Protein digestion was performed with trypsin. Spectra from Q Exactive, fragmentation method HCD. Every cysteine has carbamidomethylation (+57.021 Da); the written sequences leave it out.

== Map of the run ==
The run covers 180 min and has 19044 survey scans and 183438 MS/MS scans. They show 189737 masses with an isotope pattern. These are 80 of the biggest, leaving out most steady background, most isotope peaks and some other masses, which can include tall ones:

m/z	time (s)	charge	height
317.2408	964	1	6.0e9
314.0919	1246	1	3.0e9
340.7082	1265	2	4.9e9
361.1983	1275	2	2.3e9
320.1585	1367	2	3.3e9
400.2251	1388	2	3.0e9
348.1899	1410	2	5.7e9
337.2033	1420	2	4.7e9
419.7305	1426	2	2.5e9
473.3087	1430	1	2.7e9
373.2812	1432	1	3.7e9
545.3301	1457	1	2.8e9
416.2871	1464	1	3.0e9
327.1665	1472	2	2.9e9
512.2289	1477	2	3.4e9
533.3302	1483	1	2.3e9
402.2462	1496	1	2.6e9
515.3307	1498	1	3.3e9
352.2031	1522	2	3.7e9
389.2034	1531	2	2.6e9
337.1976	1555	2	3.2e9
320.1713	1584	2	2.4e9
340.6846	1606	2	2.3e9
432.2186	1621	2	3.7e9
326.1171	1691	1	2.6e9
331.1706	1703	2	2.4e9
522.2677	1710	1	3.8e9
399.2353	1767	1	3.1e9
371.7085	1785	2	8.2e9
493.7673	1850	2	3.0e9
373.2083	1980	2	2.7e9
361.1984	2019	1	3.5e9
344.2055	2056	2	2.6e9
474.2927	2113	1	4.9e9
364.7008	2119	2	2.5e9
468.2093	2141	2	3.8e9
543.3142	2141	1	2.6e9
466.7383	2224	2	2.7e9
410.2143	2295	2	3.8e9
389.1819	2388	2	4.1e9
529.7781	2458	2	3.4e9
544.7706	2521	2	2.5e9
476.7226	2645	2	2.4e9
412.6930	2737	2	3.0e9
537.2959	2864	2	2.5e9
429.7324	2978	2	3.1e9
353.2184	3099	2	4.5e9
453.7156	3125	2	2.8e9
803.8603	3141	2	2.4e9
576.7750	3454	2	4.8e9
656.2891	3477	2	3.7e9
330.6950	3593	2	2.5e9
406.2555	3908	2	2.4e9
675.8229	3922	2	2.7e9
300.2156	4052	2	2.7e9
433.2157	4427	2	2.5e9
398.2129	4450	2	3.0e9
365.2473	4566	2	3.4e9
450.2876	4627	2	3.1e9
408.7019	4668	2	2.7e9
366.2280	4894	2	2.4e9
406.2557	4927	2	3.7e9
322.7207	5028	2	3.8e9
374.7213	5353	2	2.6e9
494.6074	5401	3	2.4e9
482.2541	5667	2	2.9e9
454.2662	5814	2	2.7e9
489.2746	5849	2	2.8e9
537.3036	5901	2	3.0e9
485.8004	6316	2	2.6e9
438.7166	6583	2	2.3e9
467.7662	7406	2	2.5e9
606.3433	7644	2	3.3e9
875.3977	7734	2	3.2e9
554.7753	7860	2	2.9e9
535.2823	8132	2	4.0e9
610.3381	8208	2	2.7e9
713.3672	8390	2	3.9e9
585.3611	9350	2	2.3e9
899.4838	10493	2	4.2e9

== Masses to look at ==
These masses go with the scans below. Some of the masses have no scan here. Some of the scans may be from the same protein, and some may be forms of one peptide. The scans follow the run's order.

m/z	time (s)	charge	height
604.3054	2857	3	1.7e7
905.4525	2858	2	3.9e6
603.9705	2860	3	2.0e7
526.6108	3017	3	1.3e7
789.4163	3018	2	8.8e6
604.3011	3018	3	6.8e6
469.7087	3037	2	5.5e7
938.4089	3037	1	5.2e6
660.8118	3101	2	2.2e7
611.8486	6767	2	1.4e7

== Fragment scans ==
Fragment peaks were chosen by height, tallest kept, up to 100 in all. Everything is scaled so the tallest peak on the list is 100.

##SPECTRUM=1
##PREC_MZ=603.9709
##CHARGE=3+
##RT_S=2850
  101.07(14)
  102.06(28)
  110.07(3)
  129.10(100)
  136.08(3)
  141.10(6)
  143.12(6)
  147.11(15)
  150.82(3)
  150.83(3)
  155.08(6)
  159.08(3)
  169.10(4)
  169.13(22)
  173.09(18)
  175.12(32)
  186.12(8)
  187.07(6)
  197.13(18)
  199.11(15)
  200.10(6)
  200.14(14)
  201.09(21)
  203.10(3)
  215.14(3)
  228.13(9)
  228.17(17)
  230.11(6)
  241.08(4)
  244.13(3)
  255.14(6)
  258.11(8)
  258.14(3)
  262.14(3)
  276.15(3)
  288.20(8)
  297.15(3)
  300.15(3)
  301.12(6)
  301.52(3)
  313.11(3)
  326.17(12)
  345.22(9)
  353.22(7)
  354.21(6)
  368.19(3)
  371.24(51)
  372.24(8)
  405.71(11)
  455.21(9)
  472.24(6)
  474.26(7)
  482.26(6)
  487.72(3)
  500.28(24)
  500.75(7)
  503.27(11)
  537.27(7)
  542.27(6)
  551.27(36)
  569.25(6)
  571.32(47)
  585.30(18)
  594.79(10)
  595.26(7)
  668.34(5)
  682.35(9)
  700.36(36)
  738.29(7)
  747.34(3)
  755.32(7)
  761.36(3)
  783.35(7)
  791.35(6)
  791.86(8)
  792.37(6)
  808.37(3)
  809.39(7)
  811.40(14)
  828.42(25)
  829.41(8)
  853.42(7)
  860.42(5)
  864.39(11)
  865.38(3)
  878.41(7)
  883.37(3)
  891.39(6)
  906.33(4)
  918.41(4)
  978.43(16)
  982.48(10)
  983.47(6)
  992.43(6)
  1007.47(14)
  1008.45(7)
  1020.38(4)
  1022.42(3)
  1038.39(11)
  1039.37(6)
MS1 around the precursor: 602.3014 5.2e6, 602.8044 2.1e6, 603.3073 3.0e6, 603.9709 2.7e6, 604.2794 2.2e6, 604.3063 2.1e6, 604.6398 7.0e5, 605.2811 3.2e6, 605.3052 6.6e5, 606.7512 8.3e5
Peak labels: y(1) at 175.12 | y(3) at 371.24 | y(3)(2+) at 186.12 | y(4) at 500.28 | y(5) at 571.32 | y(6) at 700.36 | y(7) at 828.42 | b(2) at 228.17 | b(9) at 982.48 | y(3)-NH3 at 354.21 | y(6)-H2O at 682.35 | y(7)-NH3 at 811.40 | y(7)-H2O(2+) at 405.71 | b(15)-H2O(2+) at 809.39 | int PVE at 326.17 | int PVEE at 455.21 | imm(Q) at 101.07 | imm(E) at 102.06
Suggested sequence: VKPVEENGEQEAEPVR
Confidence: 90%

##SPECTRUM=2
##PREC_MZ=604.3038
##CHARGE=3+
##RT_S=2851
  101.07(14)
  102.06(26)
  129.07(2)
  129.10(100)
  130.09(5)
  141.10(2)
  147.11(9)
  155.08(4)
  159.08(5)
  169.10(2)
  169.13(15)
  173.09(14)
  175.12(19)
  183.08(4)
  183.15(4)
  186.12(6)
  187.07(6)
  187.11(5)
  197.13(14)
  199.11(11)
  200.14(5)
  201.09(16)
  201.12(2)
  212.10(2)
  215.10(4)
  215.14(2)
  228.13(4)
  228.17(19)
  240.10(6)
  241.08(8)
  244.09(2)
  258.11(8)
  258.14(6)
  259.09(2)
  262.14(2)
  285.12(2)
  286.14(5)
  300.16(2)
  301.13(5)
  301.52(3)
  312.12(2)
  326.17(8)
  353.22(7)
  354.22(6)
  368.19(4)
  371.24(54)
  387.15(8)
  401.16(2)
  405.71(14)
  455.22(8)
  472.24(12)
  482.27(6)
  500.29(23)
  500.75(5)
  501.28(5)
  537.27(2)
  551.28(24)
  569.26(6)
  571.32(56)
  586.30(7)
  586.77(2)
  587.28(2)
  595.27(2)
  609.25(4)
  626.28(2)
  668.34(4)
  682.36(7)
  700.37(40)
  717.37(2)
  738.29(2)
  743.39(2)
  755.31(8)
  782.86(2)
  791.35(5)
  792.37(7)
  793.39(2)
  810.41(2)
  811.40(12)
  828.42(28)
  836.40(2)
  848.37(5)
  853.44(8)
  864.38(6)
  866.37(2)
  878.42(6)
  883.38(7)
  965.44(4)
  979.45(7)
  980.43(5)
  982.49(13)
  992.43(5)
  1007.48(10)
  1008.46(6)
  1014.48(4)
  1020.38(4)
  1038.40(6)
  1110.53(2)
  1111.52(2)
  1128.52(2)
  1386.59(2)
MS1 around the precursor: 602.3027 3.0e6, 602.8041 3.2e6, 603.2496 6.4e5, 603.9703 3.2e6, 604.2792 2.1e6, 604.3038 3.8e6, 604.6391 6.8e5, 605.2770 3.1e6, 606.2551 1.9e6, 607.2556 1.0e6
Peak labels: y(1) at 175.12 | y(3) at 371.24 | y(3)(2+) at 186.12 | y(4) at 500.29 | y(5) at 571.32 | y(6) at 700.37 | y(7) at 828.42 | y(9) at 1014.48 | y(10) at 1128.52 | y(12) at 1386.59 | b(2) at 228.17 | b(8) at 853.44 | b(9) at 982.49 | b(10) at 1110.53 | y(3)-NH3 at 354.22 | y(4)-H2O at 482.27 | y(6)-H2O at 682.36 | y(7)-H2O at 810.41 | y(7)-NH3 at 811.40 | y(7)-H2O(2+) at 405.71 | y(14)-H2O(2+) at 782.86 | b(9)-NH3 at 965.44 | int PVE at 326.17 | int EQE at 387.15 | int PVEE at 455.22 | int PVEEN at 569.26 | int PVEENG at 626.28 | imm(Q) at 101.07 | imm(E) at 102.06
Suggested sequence: VKPVEENGEQEAEPVR picked at isotope +1
Confidence: 98%

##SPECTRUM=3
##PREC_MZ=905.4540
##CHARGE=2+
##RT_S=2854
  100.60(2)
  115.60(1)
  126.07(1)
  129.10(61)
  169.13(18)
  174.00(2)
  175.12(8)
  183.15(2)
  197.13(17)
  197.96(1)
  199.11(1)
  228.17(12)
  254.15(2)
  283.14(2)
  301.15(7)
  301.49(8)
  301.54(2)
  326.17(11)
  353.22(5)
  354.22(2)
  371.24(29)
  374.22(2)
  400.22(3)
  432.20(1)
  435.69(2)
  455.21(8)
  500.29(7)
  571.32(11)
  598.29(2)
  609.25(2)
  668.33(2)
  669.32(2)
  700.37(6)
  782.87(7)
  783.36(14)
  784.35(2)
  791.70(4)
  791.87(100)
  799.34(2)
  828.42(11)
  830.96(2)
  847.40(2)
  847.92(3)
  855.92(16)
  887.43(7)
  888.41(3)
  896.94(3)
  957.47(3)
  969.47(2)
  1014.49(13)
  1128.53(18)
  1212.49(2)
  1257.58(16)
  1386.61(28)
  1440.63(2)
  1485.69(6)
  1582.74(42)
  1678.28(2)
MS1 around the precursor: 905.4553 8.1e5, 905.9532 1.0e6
The same neutral mass as scan 1, at another charge and at about the same time. The peaks in common include that scan's b(2), y(1), y(3), y(4), y(5), y(6) and y(7).
Peak labels: y(1) at 175.12 | y(3) at 371.24 | y(4) at 500.29 | y(5) at 571.32 | y(6) at 700.37 | y(7) at 828.42 | y(8) at 957.47 | y(9) at 1014.49 | y(10) at 1128.53 | y(11) at 1257.58 | y(12) at 1386.61 | y(13) at 1485.69 | y(14) at 1582.74 | y(14)(2+) at 791.87 | y(15)(2+) at 855.92 | b(2) at 228.17 | y(3)-NH3 at 354.22 | y(14)-H2O(2+) at 782.87 | y(14)-NH3(2+) at 783.36 | y(15)-NH3(2+) at 847.40 | prec-NH3(2+) at 896.94 | int PV-CO at 169.13 | int PV at 197.13 | int PVE at 326.17 | int PVEE at 455.21
Suggested sequence: VKPVEENGEQEAEPVR
Confidence: 99%

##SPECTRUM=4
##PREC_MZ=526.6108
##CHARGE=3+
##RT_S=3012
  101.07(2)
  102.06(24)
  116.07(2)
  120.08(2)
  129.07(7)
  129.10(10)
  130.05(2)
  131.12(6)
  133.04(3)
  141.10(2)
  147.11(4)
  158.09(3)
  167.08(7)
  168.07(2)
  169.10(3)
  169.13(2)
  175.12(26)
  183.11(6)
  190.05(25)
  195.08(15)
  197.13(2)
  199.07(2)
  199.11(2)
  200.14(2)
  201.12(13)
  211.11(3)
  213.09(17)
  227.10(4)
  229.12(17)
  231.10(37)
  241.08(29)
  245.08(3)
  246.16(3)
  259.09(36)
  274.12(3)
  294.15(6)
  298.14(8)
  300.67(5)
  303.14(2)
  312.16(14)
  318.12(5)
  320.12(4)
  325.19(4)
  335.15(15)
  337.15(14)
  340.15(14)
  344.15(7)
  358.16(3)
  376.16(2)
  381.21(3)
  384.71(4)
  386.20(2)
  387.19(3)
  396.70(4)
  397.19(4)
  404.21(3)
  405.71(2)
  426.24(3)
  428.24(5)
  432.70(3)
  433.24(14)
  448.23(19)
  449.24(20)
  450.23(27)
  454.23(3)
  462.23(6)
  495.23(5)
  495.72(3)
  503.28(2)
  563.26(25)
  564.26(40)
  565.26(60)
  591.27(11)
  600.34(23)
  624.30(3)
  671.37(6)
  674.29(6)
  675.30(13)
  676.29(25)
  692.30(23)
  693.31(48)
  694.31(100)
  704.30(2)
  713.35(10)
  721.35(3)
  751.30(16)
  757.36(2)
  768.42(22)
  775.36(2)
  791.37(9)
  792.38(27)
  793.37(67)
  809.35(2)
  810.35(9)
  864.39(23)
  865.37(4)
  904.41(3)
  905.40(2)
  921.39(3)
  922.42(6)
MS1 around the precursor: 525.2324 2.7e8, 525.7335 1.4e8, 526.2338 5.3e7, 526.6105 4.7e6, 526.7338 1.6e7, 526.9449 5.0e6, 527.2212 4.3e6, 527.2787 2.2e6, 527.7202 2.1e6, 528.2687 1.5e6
Peak labels: y(1) at 147.11 | y(3) at 404.21 | y(4) at 503.28 | y(5) at 600.34 | y(5)(2+) at 300.67 | y(6) at 671.37 | y(7) at 768.42 | y(7)(2+) at 384.71 | y(8)(2+) at 433.24 | b(7) at 713.35 | b(8)(2+) at 405.71 | b(9)(2+) at 454.23 | y(1)-H2O at 129.10 | y(3)-H2O at 386.20 | y(3)-NH3 at 387.19 | b(2)-H2O at 199.07 | b(6)-H2O at 624.30 | b(8)-NH3 at 793.37 | b(8)-H2O(2+) at 396.70 | b(8)-NH3(2+) at 397.19 | a(1) at 102.06 | int PEA at 298.14 | int PVQ at 325.19 | int AKPE at 426.24 | imm(Q) at 101.07
Suggested sequence: ESAKPEAPPAPVQEK
Confidence: 99%

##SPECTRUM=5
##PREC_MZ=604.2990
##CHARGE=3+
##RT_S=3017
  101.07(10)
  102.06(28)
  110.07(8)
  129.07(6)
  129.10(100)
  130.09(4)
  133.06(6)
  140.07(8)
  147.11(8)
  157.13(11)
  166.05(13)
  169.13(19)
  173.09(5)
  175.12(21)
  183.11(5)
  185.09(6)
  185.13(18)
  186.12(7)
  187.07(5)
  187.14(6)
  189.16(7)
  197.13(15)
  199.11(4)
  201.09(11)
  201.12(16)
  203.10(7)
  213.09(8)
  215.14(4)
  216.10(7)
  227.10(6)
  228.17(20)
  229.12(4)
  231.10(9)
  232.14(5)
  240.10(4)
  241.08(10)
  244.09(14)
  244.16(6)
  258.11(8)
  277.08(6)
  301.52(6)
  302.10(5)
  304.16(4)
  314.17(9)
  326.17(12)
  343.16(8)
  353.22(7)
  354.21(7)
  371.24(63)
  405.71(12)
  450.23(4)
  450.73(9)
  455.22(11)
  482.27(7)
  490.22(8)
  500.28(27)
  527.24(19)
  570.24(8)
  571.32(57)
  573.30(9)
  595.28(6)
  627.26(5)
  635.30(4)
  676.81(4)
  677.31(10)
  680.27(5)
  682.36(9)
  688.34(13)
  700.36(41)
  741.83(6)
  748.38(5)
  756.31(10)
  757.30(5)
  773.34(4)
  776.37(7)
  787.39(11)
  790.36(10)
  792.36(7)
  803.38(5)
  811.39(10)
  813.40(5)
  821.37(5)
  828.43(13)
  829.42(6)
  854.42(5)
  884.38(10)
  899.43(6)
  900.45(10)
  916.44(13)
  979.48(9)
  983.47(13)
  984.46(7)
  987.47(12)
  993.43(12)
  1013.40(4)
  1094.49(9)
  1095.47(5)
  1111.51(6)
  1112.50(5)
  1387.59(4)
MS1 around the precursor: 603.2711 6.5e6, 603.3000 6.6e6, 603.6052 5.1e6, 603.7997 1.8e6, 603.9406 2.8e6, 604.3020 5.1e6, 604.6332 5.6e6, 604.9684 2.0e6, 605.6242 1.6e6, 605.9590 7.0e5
Against scan 3, this peptide measures about 0.98 Da heavier. Recurring here: scan 3's b(2), y(1), y(3), y(4), y(5), y(6) and y(7). Moved by the same mass, divided by the ion's charge: scan 3's y(12) to 1387.59, y(14)(2+) to 792.36.
Peak labels: y(1) at 175.12 | y(3) at 371.24 | y(3)(2+) at 186.12 | y(4) at 500.28 | y(5) at 571.32 | y(6) at 700.36 | y(7) at 828.43 | y(12) at 1387.59 | y(14)(2+) at 792.36 | b(2) at 228.17 | b(8) at 854.42 | b(9) at 983.47 | b(10) at 1111.51 | y(3)-NH3 at 354.21 | y(4)-H2O at 482.27 | y(7)-NH3 at 811.39 | y(7)-H2O(2+) at 405.71 | y(10)-NH3 at 1112.50 | b(10)-NH3 at 1094.49 | int EN(deam)G at 302.10 | int PVE at 326.17 | int PVEE at 455.22 | int PVEEN(deam) at 570.24 | imm(Q) at 101.07 | imm(E) at 102.06
Suggested sequence: VKPVEEN(deam)GEQEAEPVR
Confidence: 90%

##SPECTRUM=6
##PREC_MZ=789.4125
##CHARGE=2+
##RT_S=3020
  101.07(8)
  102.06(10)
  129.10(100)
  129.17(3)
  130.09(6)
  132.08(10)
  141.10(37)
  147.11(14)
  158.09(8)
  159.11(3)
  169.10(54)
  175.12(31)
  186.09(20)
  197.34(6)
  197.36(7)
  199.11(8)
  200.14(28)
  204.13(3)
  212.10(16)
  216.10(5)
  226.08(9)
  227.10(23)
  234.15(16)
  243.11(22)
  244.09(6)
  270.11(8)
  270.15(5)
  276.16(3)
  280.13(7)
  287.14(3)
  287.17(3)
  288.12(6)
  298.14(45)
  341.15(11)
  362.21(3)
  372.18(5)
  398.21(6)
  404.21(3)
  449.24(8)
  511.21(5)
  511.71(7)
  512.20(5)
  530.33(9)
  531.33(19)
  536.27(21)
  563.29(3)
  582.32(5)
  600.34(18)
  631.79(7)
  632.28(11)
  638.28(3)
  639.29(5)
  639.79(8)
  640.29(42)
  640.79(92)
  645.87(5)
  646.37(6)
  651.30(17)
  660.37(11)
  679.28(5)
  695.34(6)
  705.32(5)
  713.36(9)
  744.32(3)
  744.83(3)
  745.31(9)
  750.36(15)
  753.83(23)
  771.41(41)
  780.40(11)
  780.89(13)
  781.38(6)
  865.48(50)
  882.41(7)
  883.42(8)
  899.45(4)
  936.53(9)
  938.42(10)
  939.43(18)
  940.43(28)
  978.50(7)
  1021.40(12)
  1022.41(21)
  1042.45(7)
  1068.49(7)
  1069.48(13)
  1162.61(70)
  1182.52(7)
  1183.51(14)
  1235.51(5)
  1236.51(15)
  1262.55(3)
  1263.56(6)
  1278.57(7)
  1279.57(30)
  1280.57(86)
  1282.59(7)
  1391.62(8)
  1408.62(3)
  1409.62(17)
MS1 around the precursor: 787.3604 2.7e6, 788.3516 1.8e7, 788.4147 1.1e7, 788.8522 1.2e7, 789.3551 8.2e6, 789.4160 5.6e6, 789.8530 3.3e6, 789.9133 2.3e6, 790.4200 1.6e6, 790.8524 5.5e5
Same neutral mass as scan 4, at another charge and at about the same time. Recurring here: that scan's b(7), y(1), y(3) and y(5).
Peak labels: y(1) at 147.11 | y(2) at 276.16 | y(3) at 404.21 | y(5) at 600.34 | y(8) at 865.48 | y(9) at 936.53 | y(11) at 1162.61 | y(12)(2+) at 645.87 | b(3) at 288.12 | b(7) at 713.36 | b(10) at 978.50 | y(1)-H2O at 129.10 | y(1)-NH3 at 130.09 | y(5)-H2O at 582.32 | b(3)-H2O at 270.11 | b(4)-H2O at 398.21 | b(7)-H2O at 695.34 | a(1) at 102.06 | prec-H2O(2+) at 780.40 | prec-NH3(2+) at 780.89 | imm(Q) at 101.07 | y(12)(2+) isotope at 646.37
Suggested sequence: ESAKPEAPPAPVQEK
Confidence: 99%

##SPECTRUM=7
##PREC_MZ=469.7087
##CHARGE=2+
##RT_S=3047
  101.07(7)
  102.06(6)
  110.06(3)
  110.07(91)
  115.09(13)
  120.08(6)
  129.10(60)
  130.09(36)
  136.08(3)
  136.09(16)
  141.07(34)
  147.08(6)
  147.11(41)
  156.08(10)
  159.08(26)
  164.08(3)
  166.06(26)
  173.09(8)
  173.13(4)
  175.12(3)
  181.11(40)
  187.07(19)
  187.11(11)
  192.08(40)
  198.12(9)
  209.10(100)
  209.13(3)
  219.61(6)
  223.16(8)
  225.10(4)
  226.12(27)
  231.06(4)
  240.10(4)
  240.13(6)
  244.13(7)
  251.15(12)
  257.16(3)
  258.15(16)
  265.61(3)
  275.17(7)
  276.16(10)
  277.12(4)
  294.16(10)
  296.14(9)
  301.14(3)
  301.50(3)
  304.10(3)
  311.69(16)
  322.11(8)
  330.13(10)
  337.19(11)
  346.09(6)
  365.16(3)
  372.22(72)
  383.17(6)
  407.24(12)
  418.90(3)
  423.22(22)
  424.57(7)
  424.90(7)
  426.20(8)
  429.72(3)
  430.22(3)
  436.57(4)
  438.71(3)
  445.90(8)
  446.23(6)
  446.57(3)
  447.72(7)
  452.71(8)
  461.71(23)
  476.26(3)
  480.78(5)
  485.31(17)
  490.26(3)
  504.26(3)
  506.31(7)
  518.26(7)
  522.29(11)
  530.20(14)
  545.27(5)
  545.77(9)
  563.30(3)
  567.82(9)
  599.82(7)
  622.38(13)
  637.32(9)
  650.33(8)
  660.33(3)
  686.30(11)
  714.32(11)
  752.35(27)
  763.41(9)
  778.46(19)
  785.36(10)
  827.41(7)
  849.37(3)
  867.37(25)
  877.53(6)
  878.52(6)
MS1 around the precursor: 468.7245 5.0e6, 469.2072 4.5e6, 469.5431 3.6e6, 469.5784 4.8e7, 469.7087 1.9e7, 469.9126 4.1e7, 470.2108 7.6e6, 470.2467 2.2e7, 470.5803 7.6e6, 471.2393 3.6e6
Peak labels: y(1) at 147.11 | y(2) at 276.16 | y(3) at 423.22 | y(4) at 522.29 | y(5) at 637.32 | y(6) at 752.35 | y(7) at 867.37 | b(2) at 187.07 | y(1)-H2O at 129.10 | y(1)-NH3 at 130.09 | y(2)-H2O at 258.15 | y(7)-H2O at 849.37 | a(2) at 159.08 | imm(E) at 102.06 | imm(F) at 120.08
Suggested sequence: ADDDVFEK
Confidence: 99%
Another precursor seems to contribute: AHSSM(ox)VGVHLPQK (3+), giving b(2) at 209.10 | y(2) at 275.17 | b(3) at 296.14 | y(3) at 372.22 | b(4) at 383.17 | b(5) at 530.20 | y(7) at 778.46 | y(8) at 877.53

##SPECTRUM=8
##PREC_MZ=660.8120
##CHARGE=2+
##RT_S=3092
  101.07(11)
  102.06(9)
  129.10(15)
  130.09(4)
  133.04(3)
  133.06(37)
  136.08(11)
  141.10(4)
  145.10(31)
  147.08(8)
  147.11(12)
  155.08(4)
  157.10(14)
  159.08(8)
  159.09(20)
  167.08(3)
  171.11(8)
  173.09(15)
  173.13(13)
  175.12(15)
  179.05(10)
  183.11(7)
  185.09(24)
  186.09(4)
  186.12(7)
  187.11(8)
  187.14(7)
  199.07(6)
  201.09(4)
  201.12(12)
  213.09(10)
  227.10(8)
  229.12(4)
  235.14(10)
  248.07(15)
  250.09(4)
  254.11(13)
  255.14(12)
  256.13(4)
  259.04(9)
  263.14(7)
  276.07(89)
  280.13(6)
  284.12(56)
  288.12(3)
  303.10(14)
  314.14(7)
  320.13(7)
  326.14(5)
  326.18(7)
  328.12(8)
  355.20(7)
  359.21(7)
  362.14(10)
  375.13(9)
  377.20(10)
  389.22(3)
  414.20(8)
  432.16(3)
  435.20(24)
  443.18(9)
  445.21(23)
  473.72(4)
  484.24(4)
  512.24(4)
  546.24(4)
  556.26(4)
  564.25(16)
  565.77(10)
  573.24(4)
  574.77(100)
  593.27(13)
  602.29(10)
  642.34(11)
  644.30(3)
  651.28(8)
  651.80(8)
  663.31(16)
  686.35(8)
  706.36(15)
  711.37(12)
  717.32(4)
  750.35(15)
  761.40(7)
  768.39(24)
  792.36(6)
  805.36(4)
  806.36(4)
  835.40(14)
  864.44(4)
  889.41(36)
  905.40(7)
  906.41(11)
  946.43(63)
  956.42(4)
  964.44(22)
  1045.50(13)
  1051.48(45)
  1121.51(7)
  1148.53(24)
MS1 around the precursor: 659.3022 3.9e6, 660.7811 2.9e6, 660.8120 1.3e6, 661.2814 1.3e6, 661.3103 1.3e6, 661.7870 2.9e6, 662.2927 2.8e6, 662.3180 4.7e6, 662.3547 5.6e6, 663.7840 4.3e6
Peak labels: y(1) at 147.11 | y(3) at 377.20 | y(6) at 706.36 | y(7) at 835.40 | y(8) at 964.44 | y(9) at 1051.48 | y(10) at 1148.53 | y(10)(2+) at 574.77 | b(2) at 173.09 | y(1)-H2O at 129.10 | y(1)-NH3 at 130.09 | y(8)-H2O at 946.43 | y(8)-H2O(2+) at 473.72 | y(10)-H2O(2+) at 565.77 | b(2)-H2O at 155.08 | a(2) at 145.10 | int APS at 256.13 | int PSE at 314.14 | int PSEEL at 556.26 | imm(E) at 102.06
Suggested sequence: TAPSEELTDTEK
Confidence: 99%

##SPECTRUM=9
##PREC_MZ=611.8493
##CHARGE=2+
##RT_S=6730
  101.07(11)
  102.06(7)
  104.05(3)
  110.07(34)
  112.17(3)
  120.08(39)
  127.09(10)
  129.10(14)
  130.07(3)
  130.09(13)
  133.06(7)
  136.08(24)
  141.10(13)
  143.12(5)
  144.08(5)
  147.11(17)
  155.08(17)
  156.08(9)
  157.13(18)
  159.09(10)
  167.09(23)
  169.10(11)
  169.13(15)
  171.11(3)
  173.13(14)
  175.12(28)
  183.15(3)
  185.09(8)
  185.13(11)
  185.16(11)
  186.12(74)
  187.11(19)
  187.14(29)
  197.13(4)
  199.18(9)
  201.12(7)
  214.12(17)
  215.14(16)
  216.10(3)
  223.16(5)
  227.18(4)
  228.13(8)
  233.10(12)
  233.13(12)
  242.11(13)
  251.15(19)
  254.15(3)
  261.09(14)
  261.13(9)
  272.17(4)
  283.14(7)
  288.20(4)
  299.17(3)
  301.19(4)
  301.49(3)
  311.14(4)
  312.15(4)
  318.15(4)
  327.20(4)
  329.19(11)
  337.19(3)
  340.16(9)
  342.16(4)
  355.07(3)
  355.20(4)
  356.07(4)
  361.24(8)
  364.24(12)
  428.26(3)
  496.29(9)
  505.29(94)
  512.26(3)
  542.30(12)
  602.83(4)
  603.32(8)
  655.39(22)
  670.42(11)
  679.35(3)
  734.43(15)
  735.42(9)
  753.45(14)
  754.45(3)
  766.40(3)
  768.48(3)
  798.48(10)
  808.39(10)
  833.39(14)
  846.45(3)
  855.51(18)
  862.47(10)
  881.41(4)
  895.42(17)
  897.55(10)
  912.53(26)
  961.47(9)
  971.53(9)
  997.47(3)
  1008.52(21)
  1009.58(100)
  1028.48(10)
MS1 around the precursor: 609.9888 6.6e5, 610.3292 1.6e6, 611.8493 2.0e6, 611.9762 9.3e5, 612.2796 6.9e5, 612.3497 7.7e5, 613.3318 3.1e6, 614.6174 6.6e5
Peak labels: y(1) at 175.12 | y(2) at 272.17 | y(3) at 329.19 | y(4) at 428.26 | y(5) at 542.30 | y(6) at 655.39 | y(7) at 768.48 | y(8) at 855.51 | y(9) at 912.53 | y(10) at 1009.58 | y(10)(2+) at 505.29 | b(2) at 214.12 | y(10)-H2O(2+) at 496.29 | a(2) at 186.12 | int PGS at 242.11 | int LNV at 327.20 | int PGSL at 355.20
Suggested sequence: NVPGSLLNVGPR
Confidence: 99%

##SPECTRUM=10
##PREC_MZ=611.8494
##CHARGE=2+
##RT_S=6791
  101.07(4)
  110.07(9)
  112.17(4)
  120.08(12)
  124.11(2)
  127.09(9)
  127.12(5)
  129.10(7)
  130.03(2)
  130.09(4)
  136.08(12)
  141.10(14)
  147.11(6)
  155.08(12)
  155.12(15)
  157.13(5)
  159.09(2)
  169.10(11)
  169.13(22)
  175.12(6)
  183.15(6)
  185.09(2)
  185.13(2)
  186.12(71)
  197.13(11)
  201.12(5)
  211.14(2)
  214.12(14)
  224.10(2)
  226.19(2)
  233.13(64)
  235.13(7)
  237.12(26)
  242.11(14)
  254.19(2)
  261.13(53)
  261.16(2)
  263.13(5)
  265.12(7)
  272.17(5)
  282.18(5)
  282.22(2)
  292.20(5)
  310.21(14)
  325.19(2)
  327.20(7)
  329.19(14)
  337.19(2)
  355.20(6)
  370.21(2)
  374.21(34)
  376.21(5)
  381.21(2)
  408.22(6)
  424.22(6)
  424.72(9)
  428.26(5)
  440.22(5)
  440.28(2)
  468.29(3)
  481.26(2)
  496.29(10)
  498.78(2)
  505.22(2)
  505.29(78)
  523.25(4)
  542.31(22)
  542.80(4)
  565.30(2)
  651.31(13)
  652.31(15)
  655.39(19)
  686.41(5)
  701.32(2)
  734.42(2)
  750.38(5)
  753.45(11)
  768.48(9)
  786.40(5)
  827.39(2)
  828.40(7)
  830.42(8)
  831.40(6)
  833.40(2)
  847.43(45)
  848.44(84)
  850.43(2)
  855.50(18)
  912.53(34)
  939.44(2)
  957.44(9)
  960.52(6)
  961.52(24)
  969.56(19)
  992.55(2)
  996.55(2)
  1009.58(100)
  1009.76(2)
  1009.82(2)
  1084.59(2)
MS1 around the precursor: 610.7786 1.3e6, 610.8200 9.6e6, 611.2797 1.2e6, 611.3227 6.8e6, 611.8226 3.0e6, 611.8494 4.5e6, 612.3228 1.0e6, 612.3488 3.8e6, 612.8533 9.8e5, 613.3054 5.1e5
Same precursor as scan 9. Recurring here: that scan's y(4), y(5), y(6), y(7), y(8), y(9), y(10) and y(10)(2+).
Peak labels: y(1) at 175.12 | y(2) at 272.17 | y(3) at 329.19 | y(4) at 428.26 | y(5) at 542.31 | y(6) at 655.39 | y(7) at 768.48 | y(8) at 855.50 | y(9) at 912.53 | y(10) at 1009.58 | y(10)(2+) at 505.29 | b(2) at 214.12 | y(10)-NH3 at 992.55 | y(10)-H2O(2+) at 496.29 | a(2) at 186.12 | int PGS-H2O at 224.10 | int PGS at 242.11 | int LNV at 327.20 | int PGSL at 355.20 | int LLNV at 440.28 | int PGSLL at 468.29
Suggested sequence: NVPGSLLNVGPR
Confidence: 99%

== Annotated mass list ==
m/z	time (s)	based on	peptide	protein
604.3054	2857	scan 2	VKPVEENGEQEAEPVR picked at isotope +1	EIF4G3
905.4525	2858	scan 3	VKPVEENGEQEAEPVR	EIF4G3
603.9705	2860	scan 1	VKPVEENGEQEAEPVR	EIF4G3
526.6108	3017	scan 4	ESAKPEAPPAPVQEK	EIF4G3
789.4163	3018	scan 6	ESAKPEAPPAPVQEK	EIF4G3
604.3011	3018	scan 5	VKPVEEN(deam)GEQEAEPVR	EIF4G3
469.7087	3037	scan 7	ADDDVFEK	EIF4G3
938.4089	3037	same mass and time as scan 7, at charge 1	ADDDVFEK	EIF4G3
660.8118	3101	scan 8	TAPSEELTDTEK	EIF4G3
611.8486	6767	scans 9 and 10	NVPGSLLNVGPR	EIF4G3

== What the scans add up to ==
- Scans 1, 2, 3, 4, 5, 6, 7, 8, 9 and 10: 5 peptides of Eukaryotic translation initiation factor 4 gamma 3 (EIF4G3, A0A8V0ZAW7). These scans cover residues 614-625, 718-733, 856-867, 1015-1022 and 1366-1380 of its 1751 residues.